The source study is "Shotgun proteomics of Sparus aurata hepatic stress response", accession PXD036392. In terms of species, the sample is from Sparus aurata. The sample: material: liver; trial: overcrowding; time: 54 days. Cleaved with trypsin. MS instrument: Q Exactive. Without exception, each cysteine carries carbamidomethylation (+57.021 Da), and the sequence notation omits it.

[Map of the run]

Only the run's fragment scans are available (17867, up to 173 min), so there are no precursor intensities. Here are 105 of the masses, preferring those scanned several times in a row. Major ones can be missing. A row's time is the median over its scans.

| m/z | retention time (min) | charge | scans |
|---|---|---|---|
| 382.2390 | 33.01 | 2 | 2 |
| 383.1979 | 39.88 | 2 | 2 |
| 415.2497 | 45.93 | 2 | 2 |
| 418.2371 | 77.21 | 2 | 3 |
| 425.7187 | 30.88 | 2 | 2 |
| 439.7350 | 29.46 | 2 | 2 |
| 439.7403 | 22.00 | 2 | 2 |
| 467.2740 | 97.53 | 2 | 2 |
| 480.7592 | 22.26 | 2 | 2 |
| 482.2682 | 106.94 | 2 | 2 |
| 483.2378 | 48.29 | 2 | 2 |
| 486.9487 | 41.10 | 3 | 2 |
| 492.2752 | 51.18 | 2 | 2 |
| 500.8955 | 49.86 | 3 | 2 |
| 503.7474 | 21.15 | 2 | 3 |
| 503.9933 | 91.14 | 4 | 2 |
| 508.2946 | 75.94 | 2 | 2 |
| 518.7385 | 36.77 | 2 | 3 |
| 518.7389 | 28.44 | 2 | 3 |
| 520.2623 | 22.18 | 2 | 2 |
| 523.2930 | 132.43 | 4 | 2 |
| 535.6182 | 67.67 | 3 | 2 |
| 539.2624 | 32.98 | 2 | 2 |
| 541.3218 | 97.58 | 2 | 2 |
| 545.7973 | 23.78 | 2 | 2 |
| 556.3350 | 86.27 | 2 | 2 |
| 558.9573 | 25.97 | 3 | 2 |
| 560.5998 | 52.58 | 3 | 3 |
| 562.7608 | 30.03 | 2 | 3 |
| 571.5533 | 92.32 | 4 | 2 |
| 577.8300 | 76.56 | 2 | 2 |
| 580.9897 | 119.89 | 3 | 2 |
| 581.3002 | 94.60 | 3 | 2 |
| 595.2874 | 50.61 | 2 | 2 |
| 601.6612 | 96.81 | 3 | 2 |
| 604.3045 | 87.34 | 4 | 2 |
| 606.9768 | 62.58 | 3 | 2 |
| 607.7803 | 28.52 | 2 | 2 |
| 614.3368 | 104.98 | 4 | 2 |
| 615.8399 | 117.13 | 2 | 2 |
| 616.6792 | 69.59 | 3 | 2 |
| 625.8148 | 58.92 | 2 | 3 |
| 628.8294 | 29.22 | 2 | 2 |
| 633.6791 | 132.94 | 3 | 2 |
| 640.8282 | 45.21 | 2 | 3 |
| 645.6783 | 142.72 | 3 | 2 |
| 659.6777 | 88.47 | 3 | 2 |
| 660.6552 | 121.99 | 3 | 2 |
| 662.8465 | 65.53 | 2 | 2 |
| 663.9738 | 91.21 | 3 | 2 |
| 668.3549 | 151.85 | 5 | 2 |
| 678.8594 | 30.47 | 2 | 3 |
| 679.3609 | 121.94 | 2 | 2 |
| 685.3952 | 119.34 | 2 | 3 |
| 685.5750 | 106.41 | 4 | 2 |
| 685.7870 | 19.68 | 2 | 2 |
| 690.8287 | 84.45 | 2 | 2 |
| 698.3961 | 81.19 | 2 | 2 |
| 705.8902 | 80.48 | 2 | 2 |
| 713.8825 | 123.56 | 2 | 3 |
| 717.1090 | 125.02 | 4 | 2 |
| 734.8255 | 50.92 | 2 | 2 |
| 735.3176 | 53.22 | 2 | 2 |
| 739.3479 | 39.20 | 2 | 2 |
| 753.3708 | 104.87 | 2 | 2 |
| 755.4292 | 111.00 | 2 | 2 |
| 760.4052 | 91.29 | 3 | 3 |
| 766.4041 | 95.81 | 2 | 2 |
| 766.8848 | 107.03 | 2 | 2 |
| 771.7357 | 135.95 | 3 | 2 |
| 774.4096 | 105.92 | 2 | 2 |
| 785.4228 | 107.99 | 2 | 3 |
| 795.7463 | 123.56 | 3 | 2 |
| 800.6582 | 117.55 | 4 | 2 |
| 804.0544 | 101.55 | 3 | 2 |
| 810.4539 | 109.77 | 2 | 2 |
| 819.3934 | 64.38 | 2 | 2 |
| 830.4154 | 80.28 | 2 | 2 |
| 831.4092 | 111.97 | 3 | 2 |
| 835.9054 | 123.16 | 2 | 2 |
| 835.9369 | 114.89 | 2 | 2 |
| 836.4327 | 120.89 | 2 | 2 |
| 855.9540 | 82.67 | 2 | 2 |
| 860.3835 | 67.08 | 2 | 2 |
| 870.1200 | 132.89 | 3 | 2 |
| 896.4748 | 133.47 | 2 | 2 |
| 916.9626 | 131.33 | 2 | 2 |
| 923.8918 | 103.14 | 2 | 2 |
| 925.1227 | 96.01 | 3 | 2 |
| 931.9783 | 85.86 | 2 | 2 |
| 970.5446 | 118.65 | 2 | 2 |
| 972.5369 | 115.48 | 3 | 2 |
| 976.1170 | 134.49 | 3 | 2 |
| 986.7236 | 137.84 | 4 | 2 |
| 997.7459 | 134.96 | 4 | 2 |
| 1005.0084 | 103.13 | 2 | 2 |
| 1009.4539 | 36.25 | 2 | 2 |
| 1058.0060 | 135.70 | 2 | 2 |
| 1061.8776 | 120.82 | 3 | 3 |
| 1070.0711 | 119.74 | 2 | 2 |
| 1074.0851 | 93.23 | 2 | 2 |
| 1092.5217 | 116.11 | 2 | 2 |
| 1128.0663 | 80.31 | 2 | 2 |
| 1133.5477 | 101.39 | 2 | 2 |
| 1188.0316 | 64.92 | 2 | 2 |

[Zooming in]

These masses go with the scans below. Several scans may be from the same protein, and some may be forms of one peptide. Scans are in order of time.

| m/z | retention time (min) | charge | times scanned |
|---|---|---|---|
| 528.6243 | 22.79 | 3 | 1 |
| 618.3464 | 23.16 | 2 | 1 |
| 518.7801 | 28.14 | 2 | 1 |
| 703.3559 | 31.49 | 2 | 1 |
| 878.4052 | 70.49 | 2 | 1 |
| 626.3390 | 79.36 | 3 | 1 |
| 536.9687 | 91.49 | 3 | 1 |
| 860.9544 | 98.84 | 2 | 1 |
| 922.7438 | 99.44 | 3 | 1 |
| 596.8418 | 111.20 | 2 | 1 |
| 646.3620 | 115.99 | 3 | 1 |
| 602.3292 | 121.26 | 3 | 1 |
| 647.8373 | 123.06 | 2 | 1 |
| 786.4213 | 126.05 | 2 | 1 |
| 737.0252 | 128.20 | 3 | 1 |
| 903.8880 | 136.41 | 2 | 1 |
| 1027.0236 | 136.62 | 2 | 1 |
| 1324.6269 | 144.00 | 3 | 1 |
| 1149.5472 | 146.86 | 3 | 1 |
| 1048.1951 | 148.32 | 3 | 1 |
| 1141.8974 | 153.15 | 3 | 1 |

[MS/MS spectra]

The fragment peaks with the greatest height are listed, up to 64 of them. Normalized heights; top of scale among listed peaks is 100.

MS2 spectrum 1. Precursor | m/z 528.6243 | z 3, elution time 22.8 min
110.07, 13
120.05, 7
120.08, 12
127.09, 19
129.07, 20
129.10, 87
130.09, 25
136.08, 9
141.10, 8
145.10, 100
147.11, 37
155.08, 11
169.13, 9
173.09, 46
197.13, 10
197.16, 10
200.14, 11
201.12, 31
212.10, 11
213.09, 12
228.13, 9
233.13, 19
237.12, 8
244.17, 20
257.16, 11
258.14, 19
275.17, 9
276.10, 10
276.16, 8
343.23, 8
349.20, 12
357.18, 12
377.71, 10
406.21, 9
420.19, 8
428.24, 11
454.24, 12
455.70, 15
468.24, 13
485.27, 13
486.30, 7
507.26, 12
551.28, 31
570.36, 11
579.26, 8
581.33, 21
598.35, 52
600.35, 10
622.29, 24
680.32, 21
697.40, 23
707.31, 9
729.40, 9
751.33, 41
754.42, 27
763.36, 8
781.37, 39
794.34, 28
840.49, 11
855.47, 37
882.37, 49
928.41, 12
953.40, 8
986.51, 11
Likeliest peptide: KIENIMTGPNNKPK (prob. 0.99)
Ions assigned:
m/z 147.11: y1
m/z 244.17: y2
m/z 486.30: y4
m/z 600.35: y5
m/z 697.40: y6
m/z 349.20: y6++
m/z 754.42: y7
m/z 377.71: y7++
m/z 855.47: y8
m/z 428.24: y8++
m/z 986.51: y9
m/z 485.27: b4
m/z 598.35: b5
m/z 729.40: b6
m/z 129.10: y1-H2O
m/z 130.09: y1-NH3
m/z 468.24: b4-NH3
m/z 581.33: b5-NH3
m/z 343.23: a3
m/z 570.36: a5
m/z 357.18: int(IEN)
m/z 454.24: int(PNNK)
Probable co-eluting peptide: TAMEDTMQK [z=2] - b2 173.09, y2 275.17, y3 406.21, y4 507.26, y5 622.29, y6 751.33, y7 882.37, y8 953.40

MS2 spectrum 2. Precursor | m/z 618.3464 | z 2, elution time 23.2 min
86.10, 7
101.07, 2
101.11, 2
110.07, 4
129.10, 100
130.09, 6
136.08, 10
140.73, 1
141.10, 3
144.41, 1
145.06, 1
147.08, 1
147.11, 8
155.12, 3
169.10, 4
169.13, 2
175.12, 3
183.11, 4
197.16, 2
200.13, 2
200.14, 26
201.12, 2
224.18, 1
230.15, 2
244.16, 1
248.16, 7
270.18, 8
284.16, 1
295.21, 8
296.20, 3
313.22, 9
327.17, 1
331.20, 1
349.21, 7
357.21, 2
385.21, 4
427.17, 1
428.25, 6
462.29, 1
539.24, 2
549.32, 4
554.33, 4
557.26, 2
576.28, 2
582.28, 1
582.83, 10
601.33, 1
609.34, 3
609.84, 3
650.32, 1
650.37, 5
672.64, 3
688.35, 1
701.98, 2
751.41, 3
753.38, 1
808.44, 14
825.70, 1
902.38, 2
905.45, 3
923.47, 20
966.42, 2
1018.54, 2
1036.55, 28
Likeliest peptide: AKLDGTTSLTTK (prob. 0.99)
Ions assigned:
m/z 147.11: y1
m/z 248.16: y2
m/z 349.21: y3
m/z 462.29: y4
m/z 549.32: y5
m/z 650.37: y6
m/z 751.41: y7
m/z 808.44: y8
m/z 923.47: y9
m/z 1036.55: y10
m/z 582.83: y11++
m/z 200.14: b2
m/z 313.22: b3
m/z 428.25: b4
m/z 129.10: y1-H2O
m/z 130.09: y1-NH3
m/z 230.15: y2-H2O
m/z 331.20: y3-H2O
m/z 905.45: y9-H2O
m/z 1018.54: y10-H2O
m/z 183.11: b2-NH3
m/z 295.21: b3-H2O
m/z 296.20: b3-NH3
m/z 609.34: parent-H2O++
m/z 201.12: int(SL)
m/z 357.21: int(KLD)
m/z 86.10: immonium L/I
m/z 101.11: immonium K
m/z 609.84: parent-H2O++ isotope

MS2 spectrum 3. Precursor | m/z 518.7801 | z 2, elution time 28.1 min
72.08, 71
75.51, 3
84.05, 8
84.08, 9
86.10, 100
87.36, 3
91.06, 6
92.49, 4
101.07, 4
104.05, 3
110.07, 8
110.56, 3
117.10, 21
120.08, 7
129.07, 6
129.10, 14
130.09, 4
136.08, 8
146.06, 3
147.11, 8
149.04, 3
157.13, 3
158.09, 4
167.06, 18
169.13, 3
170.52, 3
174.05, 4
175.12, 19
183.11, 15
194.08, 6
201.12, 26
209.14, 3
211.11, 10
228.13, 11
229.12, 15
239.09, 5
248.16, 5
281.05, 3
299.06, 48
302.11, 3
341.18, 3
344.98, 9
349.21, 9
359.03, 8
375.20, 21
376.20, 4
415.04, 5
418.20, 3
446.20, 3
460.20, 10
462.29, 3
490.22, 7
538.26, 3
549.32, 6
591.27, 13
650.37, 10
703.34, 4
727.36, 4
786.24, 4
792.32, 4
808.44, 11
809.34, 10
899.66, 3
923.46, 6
Compared with scan 2, the neutral mass is about 199.13 Da lighter. The peaks in common include that scan's y1, y2, y3, y4, y5, y6, y8 and y9. Shifted by that mass: that scan's b4 to 229.12 (b2 here).
Likeliest peptide: LDGTTSLTTK (prob. 0.99)
Ions assigned:
m/z 147.11: y1
m/z 248.16: y2
m/z 349.21: y3
m/z 462.29: y4
m/z 549.32: y5
m/z 650.37: y6
m/z 808.44: y8
m/z 923.46: y9
m/z 229.12: b2
m/z 129.10: y1-H2O
m/z 130.09: y1-NH3
m/z 211.11: b2-H2O
m/z 201.12: a2
m/z 84.08: immonium K-NH3
m/z 86.10: immonium L/I

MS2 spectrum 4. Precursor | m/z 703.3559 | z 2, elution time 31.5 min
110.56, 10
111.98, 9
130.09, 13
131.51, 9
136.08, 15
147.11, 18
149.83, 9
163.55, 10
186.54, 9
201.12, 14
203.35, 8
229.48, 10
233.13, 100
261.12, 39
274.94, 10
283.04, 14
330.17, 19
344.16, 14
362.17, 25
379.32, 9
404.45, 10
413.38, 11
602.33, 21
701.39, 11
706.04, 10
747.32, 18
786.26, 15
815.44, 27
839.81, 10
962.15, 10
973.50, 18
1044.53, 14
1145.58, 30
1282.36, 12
Likeliest peptide: PYTASANVNNNLK (prob. 0.99)
Ions assigned:
m/z 147.11: y1
m/z 602.33: y5
m/z 701.39: y6
m/z 815.44: y7
m/z 973.50: y9
m/z 1044.53: y10
m/z 1145.58: y11
m/z 261.12: b2
m/z 362.17: b3
m/z 130.09: y1-NH3
m/z 344.16: b3-H2O
m/z 233.13: a2
m/z 136.08: immonium Y

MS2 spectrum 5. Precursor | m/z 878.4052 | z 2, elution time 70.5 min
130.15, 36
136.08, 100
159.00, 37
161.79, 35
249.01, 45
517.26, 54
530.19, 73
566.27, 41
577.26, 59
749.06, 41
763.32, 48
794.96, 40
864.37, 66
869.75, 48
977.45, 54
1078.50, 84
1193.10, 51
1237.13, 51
Likeliest peptide: QDGYTITLTADNSGN(+0.98)GK (prob. 0.65); or QDGYTITLTADN(+0.98)SGNGK (prob. 0.20); or another sequence or form (prob. 0.15)
The doubt is over which residue is modified.
Ions assigned, taking the likeliest candidate:
m/z 577.26: y6
m/z 763.32: y8
m/z 864.37: y9
m/z 977.45: y10
m/z 1078.50: y11
m/z 136.08: immonium Y

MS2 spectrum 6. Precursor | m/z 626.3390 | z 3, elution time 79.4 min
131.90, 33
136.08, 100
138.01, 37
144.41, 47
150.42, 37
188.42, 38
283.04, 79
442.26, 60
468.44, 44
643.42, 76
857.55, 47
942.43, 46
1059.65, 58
Likeliest peptide: LYPEEGETTTILNIKR (prob. 0.60); or another sequence or form (prob. 0.40)
Ions assigned:
m/z 643.42: y5
m/z 857.55: y7
m/z 1059.65: y9
m/z 136.08: immonium Y

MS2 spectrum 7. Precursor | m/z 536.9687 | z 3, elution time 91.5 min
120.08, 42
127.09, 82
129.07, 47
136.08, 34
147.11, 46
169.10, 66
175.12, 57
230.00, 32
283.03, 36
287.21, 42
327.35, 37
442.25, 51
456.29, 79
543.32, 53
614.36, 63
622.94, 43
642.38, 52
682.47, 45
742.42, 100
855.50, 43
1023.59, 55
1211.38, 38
Likeliest peptide: VIGNMAPALGAASPALR (prob. 0.90)
Ions assigned:
m/z 175.12: y1
m/z 456.29: y4
m/z 543.32: y5
m/z 614.36: y6
m/z 742.42: y8
m/z 855.50: y9
m/z 1023.59: y11

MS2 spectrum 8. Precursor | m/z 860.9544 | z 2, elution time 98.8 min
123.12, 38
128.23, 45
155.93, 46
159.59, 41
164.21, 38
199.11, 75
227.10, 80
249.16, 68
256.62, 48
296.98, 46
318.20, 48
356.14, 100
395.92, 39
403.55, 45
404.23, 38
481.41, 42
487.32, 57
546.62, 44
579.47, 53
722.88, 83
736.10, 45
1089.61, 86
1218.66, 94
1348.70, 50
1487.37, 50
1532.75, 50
Likeliest peptide: LYPEEGETTTILNIK (prob. 0.90)
Ions assigned:
m/z 487.32: y4
m/z 1089.61: y10
m/z 1218.66: y11
m/z 722.88: y13++
m/z 249.16: a2
m/z 356.14: int(PEE)

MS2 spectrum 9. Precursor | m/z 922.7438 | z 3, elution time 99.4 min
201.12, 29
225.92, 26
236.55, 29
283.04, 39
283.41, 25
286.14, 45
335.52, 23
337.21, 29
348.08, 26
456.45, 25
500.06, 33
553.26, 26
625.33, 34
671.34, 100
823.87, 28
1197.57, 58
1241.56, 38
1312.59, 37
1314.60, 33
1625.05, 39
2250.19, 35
Likeliest peptide: GEVFAGGNGFQDFQDGGGYTHTTFTR (prob. 0.60); or another sequence or form (prob. 0.40)
Ions assigned:
m/z 625.33: y5
m/z 1197.57: y11
m/z 1312.59: y12
m/z 286.14: b3

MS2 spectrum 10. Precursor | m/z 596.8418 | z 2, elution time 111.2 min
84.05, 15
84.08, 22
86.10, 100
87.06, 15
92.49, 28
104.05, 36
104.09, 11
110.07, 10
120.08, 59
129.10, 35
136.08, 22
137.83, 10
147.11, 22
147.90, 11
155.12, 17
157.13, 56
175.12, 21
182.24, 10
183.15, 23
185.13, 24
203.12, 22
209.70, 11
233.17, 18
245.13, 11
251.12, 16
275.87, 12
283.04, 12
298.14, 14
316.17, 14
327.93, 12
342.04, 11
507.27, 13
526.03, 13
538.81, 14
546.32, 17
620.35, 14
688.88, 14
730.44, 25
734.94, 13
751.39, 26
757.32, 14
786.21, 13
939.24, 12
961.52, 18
Likeliest peptide: AIMFALSNVVK (prob. 0.98)
Ions assigned:
m/z 147.11: y1
m/z 546.32: y5
m/z 730.44: y7
m/z 185.13: b2
m/z 316.17: b3
m/z 129.10: y1-H2O
m/z 157.13: a2
m/z 84.08: immonium K-NH3
m/z 86.10: immonium L/I
m/z 87.06: immonium N
m/z 104.05: immonium M
m/z 120.08: immonium F

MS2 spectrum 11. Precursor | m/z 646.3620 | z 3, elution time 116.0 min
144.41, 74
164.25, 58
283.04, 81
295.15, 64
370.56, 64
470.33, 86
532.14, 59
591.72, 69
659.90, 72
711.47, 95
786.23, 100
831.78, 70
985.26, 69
Likeliest peptide: QELTNLDVNAQIQPLLK (prob. 0.60); or another sequence or form (prob. 0.40)
Ions assigned:
m/z 470.33: y4
m/z 711.47: y6

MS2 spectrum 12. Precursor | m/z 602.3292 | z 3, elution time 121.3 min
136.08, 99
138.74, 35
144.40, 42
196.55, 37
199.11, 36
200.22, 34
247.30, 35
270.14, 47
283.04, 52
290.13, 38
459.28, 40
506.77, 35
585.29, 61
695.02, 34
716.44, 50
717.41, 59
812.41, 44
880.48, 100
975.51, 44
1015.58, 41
Likeliest peptide: TPAISDLNLYEQTVLK (prob. 0.90)
Ions assigned:
m/z 880.48: y7
m/z 199.11: b2
m/z 270.14: b3
m/z 585.29: b6
m/z 812.41: b8
m/z 136.08: immonium Y

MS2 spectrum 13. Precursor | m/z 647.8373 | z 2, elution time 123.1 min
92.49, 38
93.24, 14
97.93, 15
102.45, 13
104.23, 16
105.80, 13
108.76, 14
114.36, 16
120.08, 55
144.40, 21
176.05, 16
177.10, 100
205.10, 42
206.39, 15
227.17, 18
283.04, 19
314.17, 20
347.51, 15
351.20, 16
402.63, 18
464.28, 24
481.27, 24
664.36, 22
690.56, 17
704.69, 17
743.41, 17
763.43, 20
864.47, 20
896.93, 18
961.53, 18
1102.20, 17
Likeliest peptide: GFEPTVEALFGK (prob. 0.98)
Ions assigned:
m/z 351.20: y3
m/z 464.28: y4
m/z 664.36: y6
m/z 763.43: y7
m/z 961.53: y9
m/z 481.27: y9++
m/z 205.10: b2
m/z 177.10: a2
m/z 314.17: int(EAL)
m/z 120.08: immonium F

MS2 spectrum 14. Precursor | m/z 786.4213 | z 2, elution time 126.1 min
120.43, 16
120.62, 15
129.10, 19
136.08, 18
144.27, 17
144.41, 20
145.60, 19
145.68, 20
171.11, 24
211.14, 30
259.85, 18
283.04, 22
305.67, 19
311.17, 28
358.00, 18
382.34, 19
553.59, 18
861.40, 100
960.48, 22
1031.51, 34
Likeliest peptide: GIVSALAVPLMEEDK (prob. 0.90)
Ions assigned:
m/z 861.40: y7
m/z 960.48: y8
m/z 1031.51: y9
m/z 171.11: b2
m/z 129.10: y1-H2O

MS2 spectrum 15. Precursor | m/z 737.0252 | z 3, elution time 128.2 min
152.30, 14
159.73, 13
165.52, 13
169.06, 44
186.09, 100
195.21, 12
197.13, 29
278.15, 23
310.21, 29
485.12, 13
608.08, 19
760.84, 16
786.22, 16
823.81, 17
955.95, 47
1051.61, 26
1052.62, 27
Likeliest peptide: GQIPDMNSILDRDDFTIMK (prob. 0.60); or another sequence or form (prob. 0.40)
Ions assigned:
m/z 278.15: y2
m/z 955.95: y16++
m/z 186.09: b2
m/z 169.06: b2-NH3

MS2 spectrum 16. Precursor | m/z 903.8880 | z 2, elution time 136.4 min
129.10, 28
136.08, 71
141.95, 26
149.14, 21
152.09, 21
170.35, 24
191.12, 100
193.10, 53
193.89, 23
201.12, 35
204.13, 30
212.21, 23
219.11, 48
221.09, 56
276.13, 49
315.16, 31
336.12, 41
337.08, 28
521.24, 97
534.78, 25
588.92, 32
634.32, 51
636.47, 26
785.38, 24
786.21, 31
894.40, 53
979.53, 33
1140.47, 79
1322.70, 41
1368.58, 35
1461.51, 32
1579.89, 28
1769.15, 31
Likeliest peptide: AFGYDIDMMEIGMEGK (prob. 0.99)
Ions assigned:
m/z 204.13: y2
m/z 521.24: y5
m/z 634.32: y6
m/z 894.40: y8
m/z 1140.47: y10
m/z 1368.58: y12
m/z 219.11: b2
m/z 276.13: b3
m/z 129.10: y1-H2O
m/z 315.16: y3-H2O
m/z 191.12: a2
m/z 193.10: int(GY-CO)
m/z 221.09: int(GY)
m/z 336.12: int(GYD)
m/z 136.08: immonium Y

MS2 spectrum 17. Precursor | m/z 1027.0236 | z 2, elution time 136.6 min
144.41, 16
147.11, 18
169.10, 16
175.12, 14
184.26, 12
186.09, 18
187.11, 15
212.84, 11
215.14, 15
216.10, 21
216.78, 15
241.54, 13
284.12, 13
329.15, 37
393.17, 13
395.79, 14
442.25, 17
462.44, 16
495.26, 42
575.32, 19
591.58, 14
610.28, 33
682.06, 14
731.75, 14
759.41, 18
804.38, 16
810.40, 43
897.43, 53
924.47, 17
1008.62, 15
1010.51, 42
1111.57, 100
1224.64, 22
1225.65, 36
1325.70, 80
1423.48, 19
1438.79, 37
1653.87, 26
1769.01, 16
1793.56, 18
Likeliest peptide: VN(+0.98)NANTLTITLSSLDFNSK (prob. 0.65); or VNN(+0.98)ANTLTITLSSLDFNSK (prob. 0.25)
Ions assigned, taking the likeliest candidate:
m/z 147.11: y1
m/z 495.26: y4
m/z 610.28: y5
m/z 810.40: y7
m/z 897.43: y8
m/z 1010.51: y9
m/z 1111.57: y10
m/z 1224.64: y11
m/z 1325.70: y12
m/z 1438.79: y13
m/z 1653.87: y15
m/z 329.15: b3
m/z 1225.65: b12-H2O
m/z 187.11: a2
m/z 186.09: int(NA)
m/z 215.14: int(TL)
m/z 216.10: int(NT)

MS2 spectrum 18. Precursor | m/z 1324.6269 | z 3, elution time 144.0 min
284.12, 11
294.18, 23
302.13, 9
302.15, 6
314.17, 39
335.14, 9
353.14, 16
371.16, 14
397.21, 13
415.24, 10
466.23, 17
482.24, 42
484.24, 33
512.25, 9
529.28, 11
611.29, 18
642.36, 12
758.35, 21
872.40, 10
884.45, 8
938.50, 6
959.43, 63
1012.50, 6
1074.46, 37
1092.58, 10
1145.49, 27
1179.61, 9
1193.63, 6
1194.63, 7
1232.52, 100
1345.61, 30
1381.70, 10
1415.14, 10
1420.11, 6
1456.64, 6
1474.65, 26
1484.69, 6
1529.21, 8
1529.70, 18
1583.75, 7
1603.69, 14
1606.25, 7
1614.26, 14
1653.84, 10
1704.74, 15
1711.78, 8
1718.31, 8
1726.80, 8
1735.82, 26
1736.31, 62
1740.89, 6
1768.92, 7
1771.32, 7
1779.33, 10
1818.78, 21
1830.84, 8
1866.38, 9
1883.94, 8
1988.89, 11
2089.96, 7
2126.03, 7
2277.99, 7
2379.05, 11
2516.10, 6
Likeliest peptide: IEATSPFGLNIALEHTGMTGINTEEISADSNFEGMFK (prob. 0.99)
Ions assigned:
m/z 294.18: y2
m/z 482.24: y4
m/z 611.29: y5
m/z 758.35: y6
m/z 872.40: y7
m/z 959.43: y8
m/z 1074.46: y9
m/z 1145.49: y10
m/z 1232.52: y11
m/z 1345.61: y12
m/z 1474.65: y13
m/z 1603.69: y14
m/z 1704.74: y15
m/z 1818.78: y16
m/z 1988.89: y18
m/z 2277.99: y21
m/z 2379.05: y22
m/z 2516.10: y23
m/z 1415.14: y26++
m/z 1735.82: y32++
m/z 1779.33: y33++
m/z 314.17: b3
m/z 1456.64: y13-H2O
m/z 1726.80: y32-H2O++
m/z 397.21: b4-H2O
m/z 484.24: b5-H2O
m/z 1012.50: b10-H2O
m/z 1830.84: b35-H2O++
m/z 284.12: int(EAT-H2O)
m/z 302.13: int(EAT)
m/z 302.15: int(PFG)
m/z 415.24: int(PFGL)
m/z 529.28: int(PFGLN)
m/z 642.36: int(PFGLNI)
m/z 1736.31: y32++ isotope

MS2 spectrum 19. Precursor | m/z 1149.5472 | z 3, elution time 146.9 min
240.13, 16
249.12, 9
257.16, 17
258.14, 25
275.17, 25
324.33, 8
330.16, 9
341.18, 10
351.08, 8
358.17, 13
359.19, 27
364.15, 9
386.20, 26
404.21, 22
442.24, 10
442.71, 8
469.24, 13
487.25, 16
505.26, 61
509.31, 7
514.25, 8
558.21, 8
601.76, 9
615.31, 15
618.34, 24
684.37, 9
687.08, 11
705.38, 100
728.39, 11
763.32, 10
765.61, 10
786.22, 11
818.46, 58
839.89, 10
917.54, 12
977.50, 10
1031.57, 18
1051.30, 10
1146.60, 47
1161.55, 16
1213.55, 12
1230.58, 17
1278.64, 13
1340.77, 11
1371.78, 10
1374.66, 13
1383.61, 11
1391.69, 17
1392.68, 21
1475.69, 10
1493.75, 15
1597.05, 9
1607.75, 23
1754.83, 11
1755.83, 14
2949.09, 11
Likeliest peptide: ASVTQQLDNGFSLETTFDTNMDNVLSLTEQK (prob. 0.99)
Ions assigned:
m/z 275.17: y2
m/z 404.21: y3
m/z 505.26: y4
m/z 618.34: y5
m/z 705.38: y6
m/z 818.46: y7
m/z 917.54: y8
m/z 1031.57: y9
m/z 1146.60: y10
m/z 1391.69: y12
m/z 1607.75: y14
m/z 1754.83: y15
m/z 258.14: b3
m/z 359.19: b4
m/z 487.25: b5
m/z 615.31: b6
m/z 728.39: b7
m/z 1161.55: b11
m/z 257.16: y2-H2O
m/z 386.20: y3-H2O
m/z 1374.66: y12-NH3
m/z 240.13: b3-H2O
m/z 341.18: b4-H2O
m/z 469.24: b5-H2O
m/z 1230.58: b12-H2O
m/z 249.12: int(TF)
m/z 330.16: int(SLE)
m/z 358.17: int(TQQ)
m/z 364.15: int(TFD)
m/z 1755.83: y15 isotope

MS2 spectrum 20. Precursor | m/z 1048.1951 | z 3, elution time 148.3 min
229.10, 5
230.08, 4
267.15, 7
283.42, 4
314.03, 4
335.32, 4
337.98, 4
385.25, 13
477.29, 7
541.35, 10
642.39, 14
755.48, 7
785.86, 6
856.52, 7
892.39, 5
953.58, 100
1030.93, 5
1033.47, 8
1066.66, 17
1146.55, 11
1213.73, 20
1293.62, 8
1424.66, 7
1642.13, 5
Likeliest peptide: ADNTIFAHYIFMDNEFFLPTITGVPLR (prob. 0.90)
Ions assigned:
m/z 385.25: y3
m/z 541.35: y5
m/z 642.39: y6
m/z 755.48: y7
m/z 856.52: y8
m/z 953.58: y9
m/z 477.29: y9++
m/z 1066.66: y10
m/z 1213.73: y11
m/z 1033.47: b9
m/z 1146.55: b10
m/z 1293.62: b11
m/z 1424.66: b12
m/z 230.08: int(DN)

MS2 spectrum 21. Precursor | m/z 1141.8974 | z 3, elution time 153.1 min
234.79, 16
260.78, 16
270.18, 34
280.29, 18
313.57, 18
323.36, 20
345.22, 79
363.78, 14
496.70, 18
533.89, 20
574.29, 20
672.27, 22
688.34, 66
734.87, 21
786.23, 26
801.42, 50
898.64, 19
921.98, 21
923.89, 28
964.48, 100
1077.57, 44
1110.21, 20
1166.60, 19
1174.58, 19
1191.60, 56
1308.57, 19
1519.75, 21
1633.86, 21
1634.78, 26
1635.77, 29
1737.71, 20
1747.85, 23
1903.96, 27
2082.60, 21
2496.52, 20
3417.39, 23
Likeliest peptide: ANMDGTVLDDYLVLGVLDNDVNLYLNNDGLR (prob. 0.90)
Ions assigned:
m/z 345.22: y3
m/z 574.29: y5
m/z 688.34: y6
m/z 801.42: y7
m/z 964.48: y8
m/z 1077.57: y9
m/z 1191.60: y10
m/z 1519.75: y13
m/z 1634.78: y14
m/z 1747.85: y15
m/z 1903.96: y17
m/z 1308.57: b12
m/z 1174.58: y10-NH3
m/z 672.27: b7-NH3
m/z 270.18: int(VLG)

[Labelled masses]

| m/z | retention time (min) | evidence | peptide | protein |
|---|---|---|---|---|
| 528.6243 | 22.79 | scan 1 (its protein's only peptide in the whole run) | KIENIMTGPNNKPK | PPIH (rests on one peptide) |
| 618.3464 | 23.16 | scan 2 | AKLDGTTSLTTK | apobb.1 |
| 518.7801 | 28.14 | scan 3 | LDGTTSLTTK | apobb.1 |
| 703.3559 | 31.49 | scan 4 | PYTASANVNNNLK | apobb.1 |
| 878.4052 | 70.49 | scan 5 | QDGYTITLTADNSGN(+0.98)GK (site uncertain) | apobb.1 |
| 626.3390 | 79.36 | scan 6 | LYPEEGETTTILNIKR (uncertain) | apobb.1, if the peptide is right |
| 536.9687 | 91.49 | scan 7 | VIGNMAPALGAASPALR | apobb.1 |
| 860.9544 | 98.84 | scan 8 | LYPEEGETTTILNIK | apobb.1 |
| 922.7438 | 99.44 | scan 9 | GEVFAGGNGFQDFQDGGGYTHTTFTR (uncertain) | DSP, if the peptide is right |
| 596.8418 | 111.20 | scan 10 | AIMFALSNVVK | apobb.1 |
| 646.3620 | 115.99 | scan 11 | QELTNLDVNAQIQPLLK (uncertain) | apobb.1, if the peptide is right |
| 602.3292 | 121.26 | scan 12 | TPAISDLNLYEQTVLK | apobb.1 |
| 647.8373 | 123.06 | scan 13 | GFEPTVEALFGK | apobb.1 |
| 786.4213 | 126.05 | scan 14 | GIVSALAVPLMEEDK | apobb.1 |
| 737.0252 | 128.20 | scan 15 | GQIPDMNSILDRDDFTIMK (uncertain) | GYS2, if the peptide is right |
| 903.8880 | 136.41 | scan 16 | AFGYDIDMMEIGMEGK | apobb.1 |
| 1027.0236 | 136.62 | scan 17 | VN(+0.98)NANTLTITLSSLDFNSK (uncertain) | apobb.1 |
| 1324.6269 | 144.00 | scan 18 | IEATSPFGLNIALEHTGMTGINTEEISADSNFEGMFK | apobb.1 |
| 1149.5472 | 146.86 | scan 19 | ASVTQQLDNGFSLETTFDTNMDNVLSLTEQK | apobb.1 |
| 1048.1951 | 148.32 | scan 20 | ADNTIFAHYIFMDNEFFLPTITGVPLR | apobb.1 |
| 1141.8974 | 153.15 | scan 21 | ANMDGTVLDDYLVLGVLDNDVNLYLNNDGLR | apobb.1 |

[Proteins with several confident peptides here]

- Scans 2, 3, 4, 5, 7, 8, 10, 12, 13, 14, 16, 17, 18, 19, 20 and 21: 16 peptides of Vitellogenin domain-containing protein (apobb.1, A0A671W882). These scans cover residues 121-135, 137-151, 416-426, 466-482, 641-668, 789-815, 1417-1453, 1656-1674, 1695-1707, 1853-1883, 2751-2767, 2977-2992, 3075-3086 and 3196-3226 of its 3768 residues. Scans 6 and 11 may belong here too.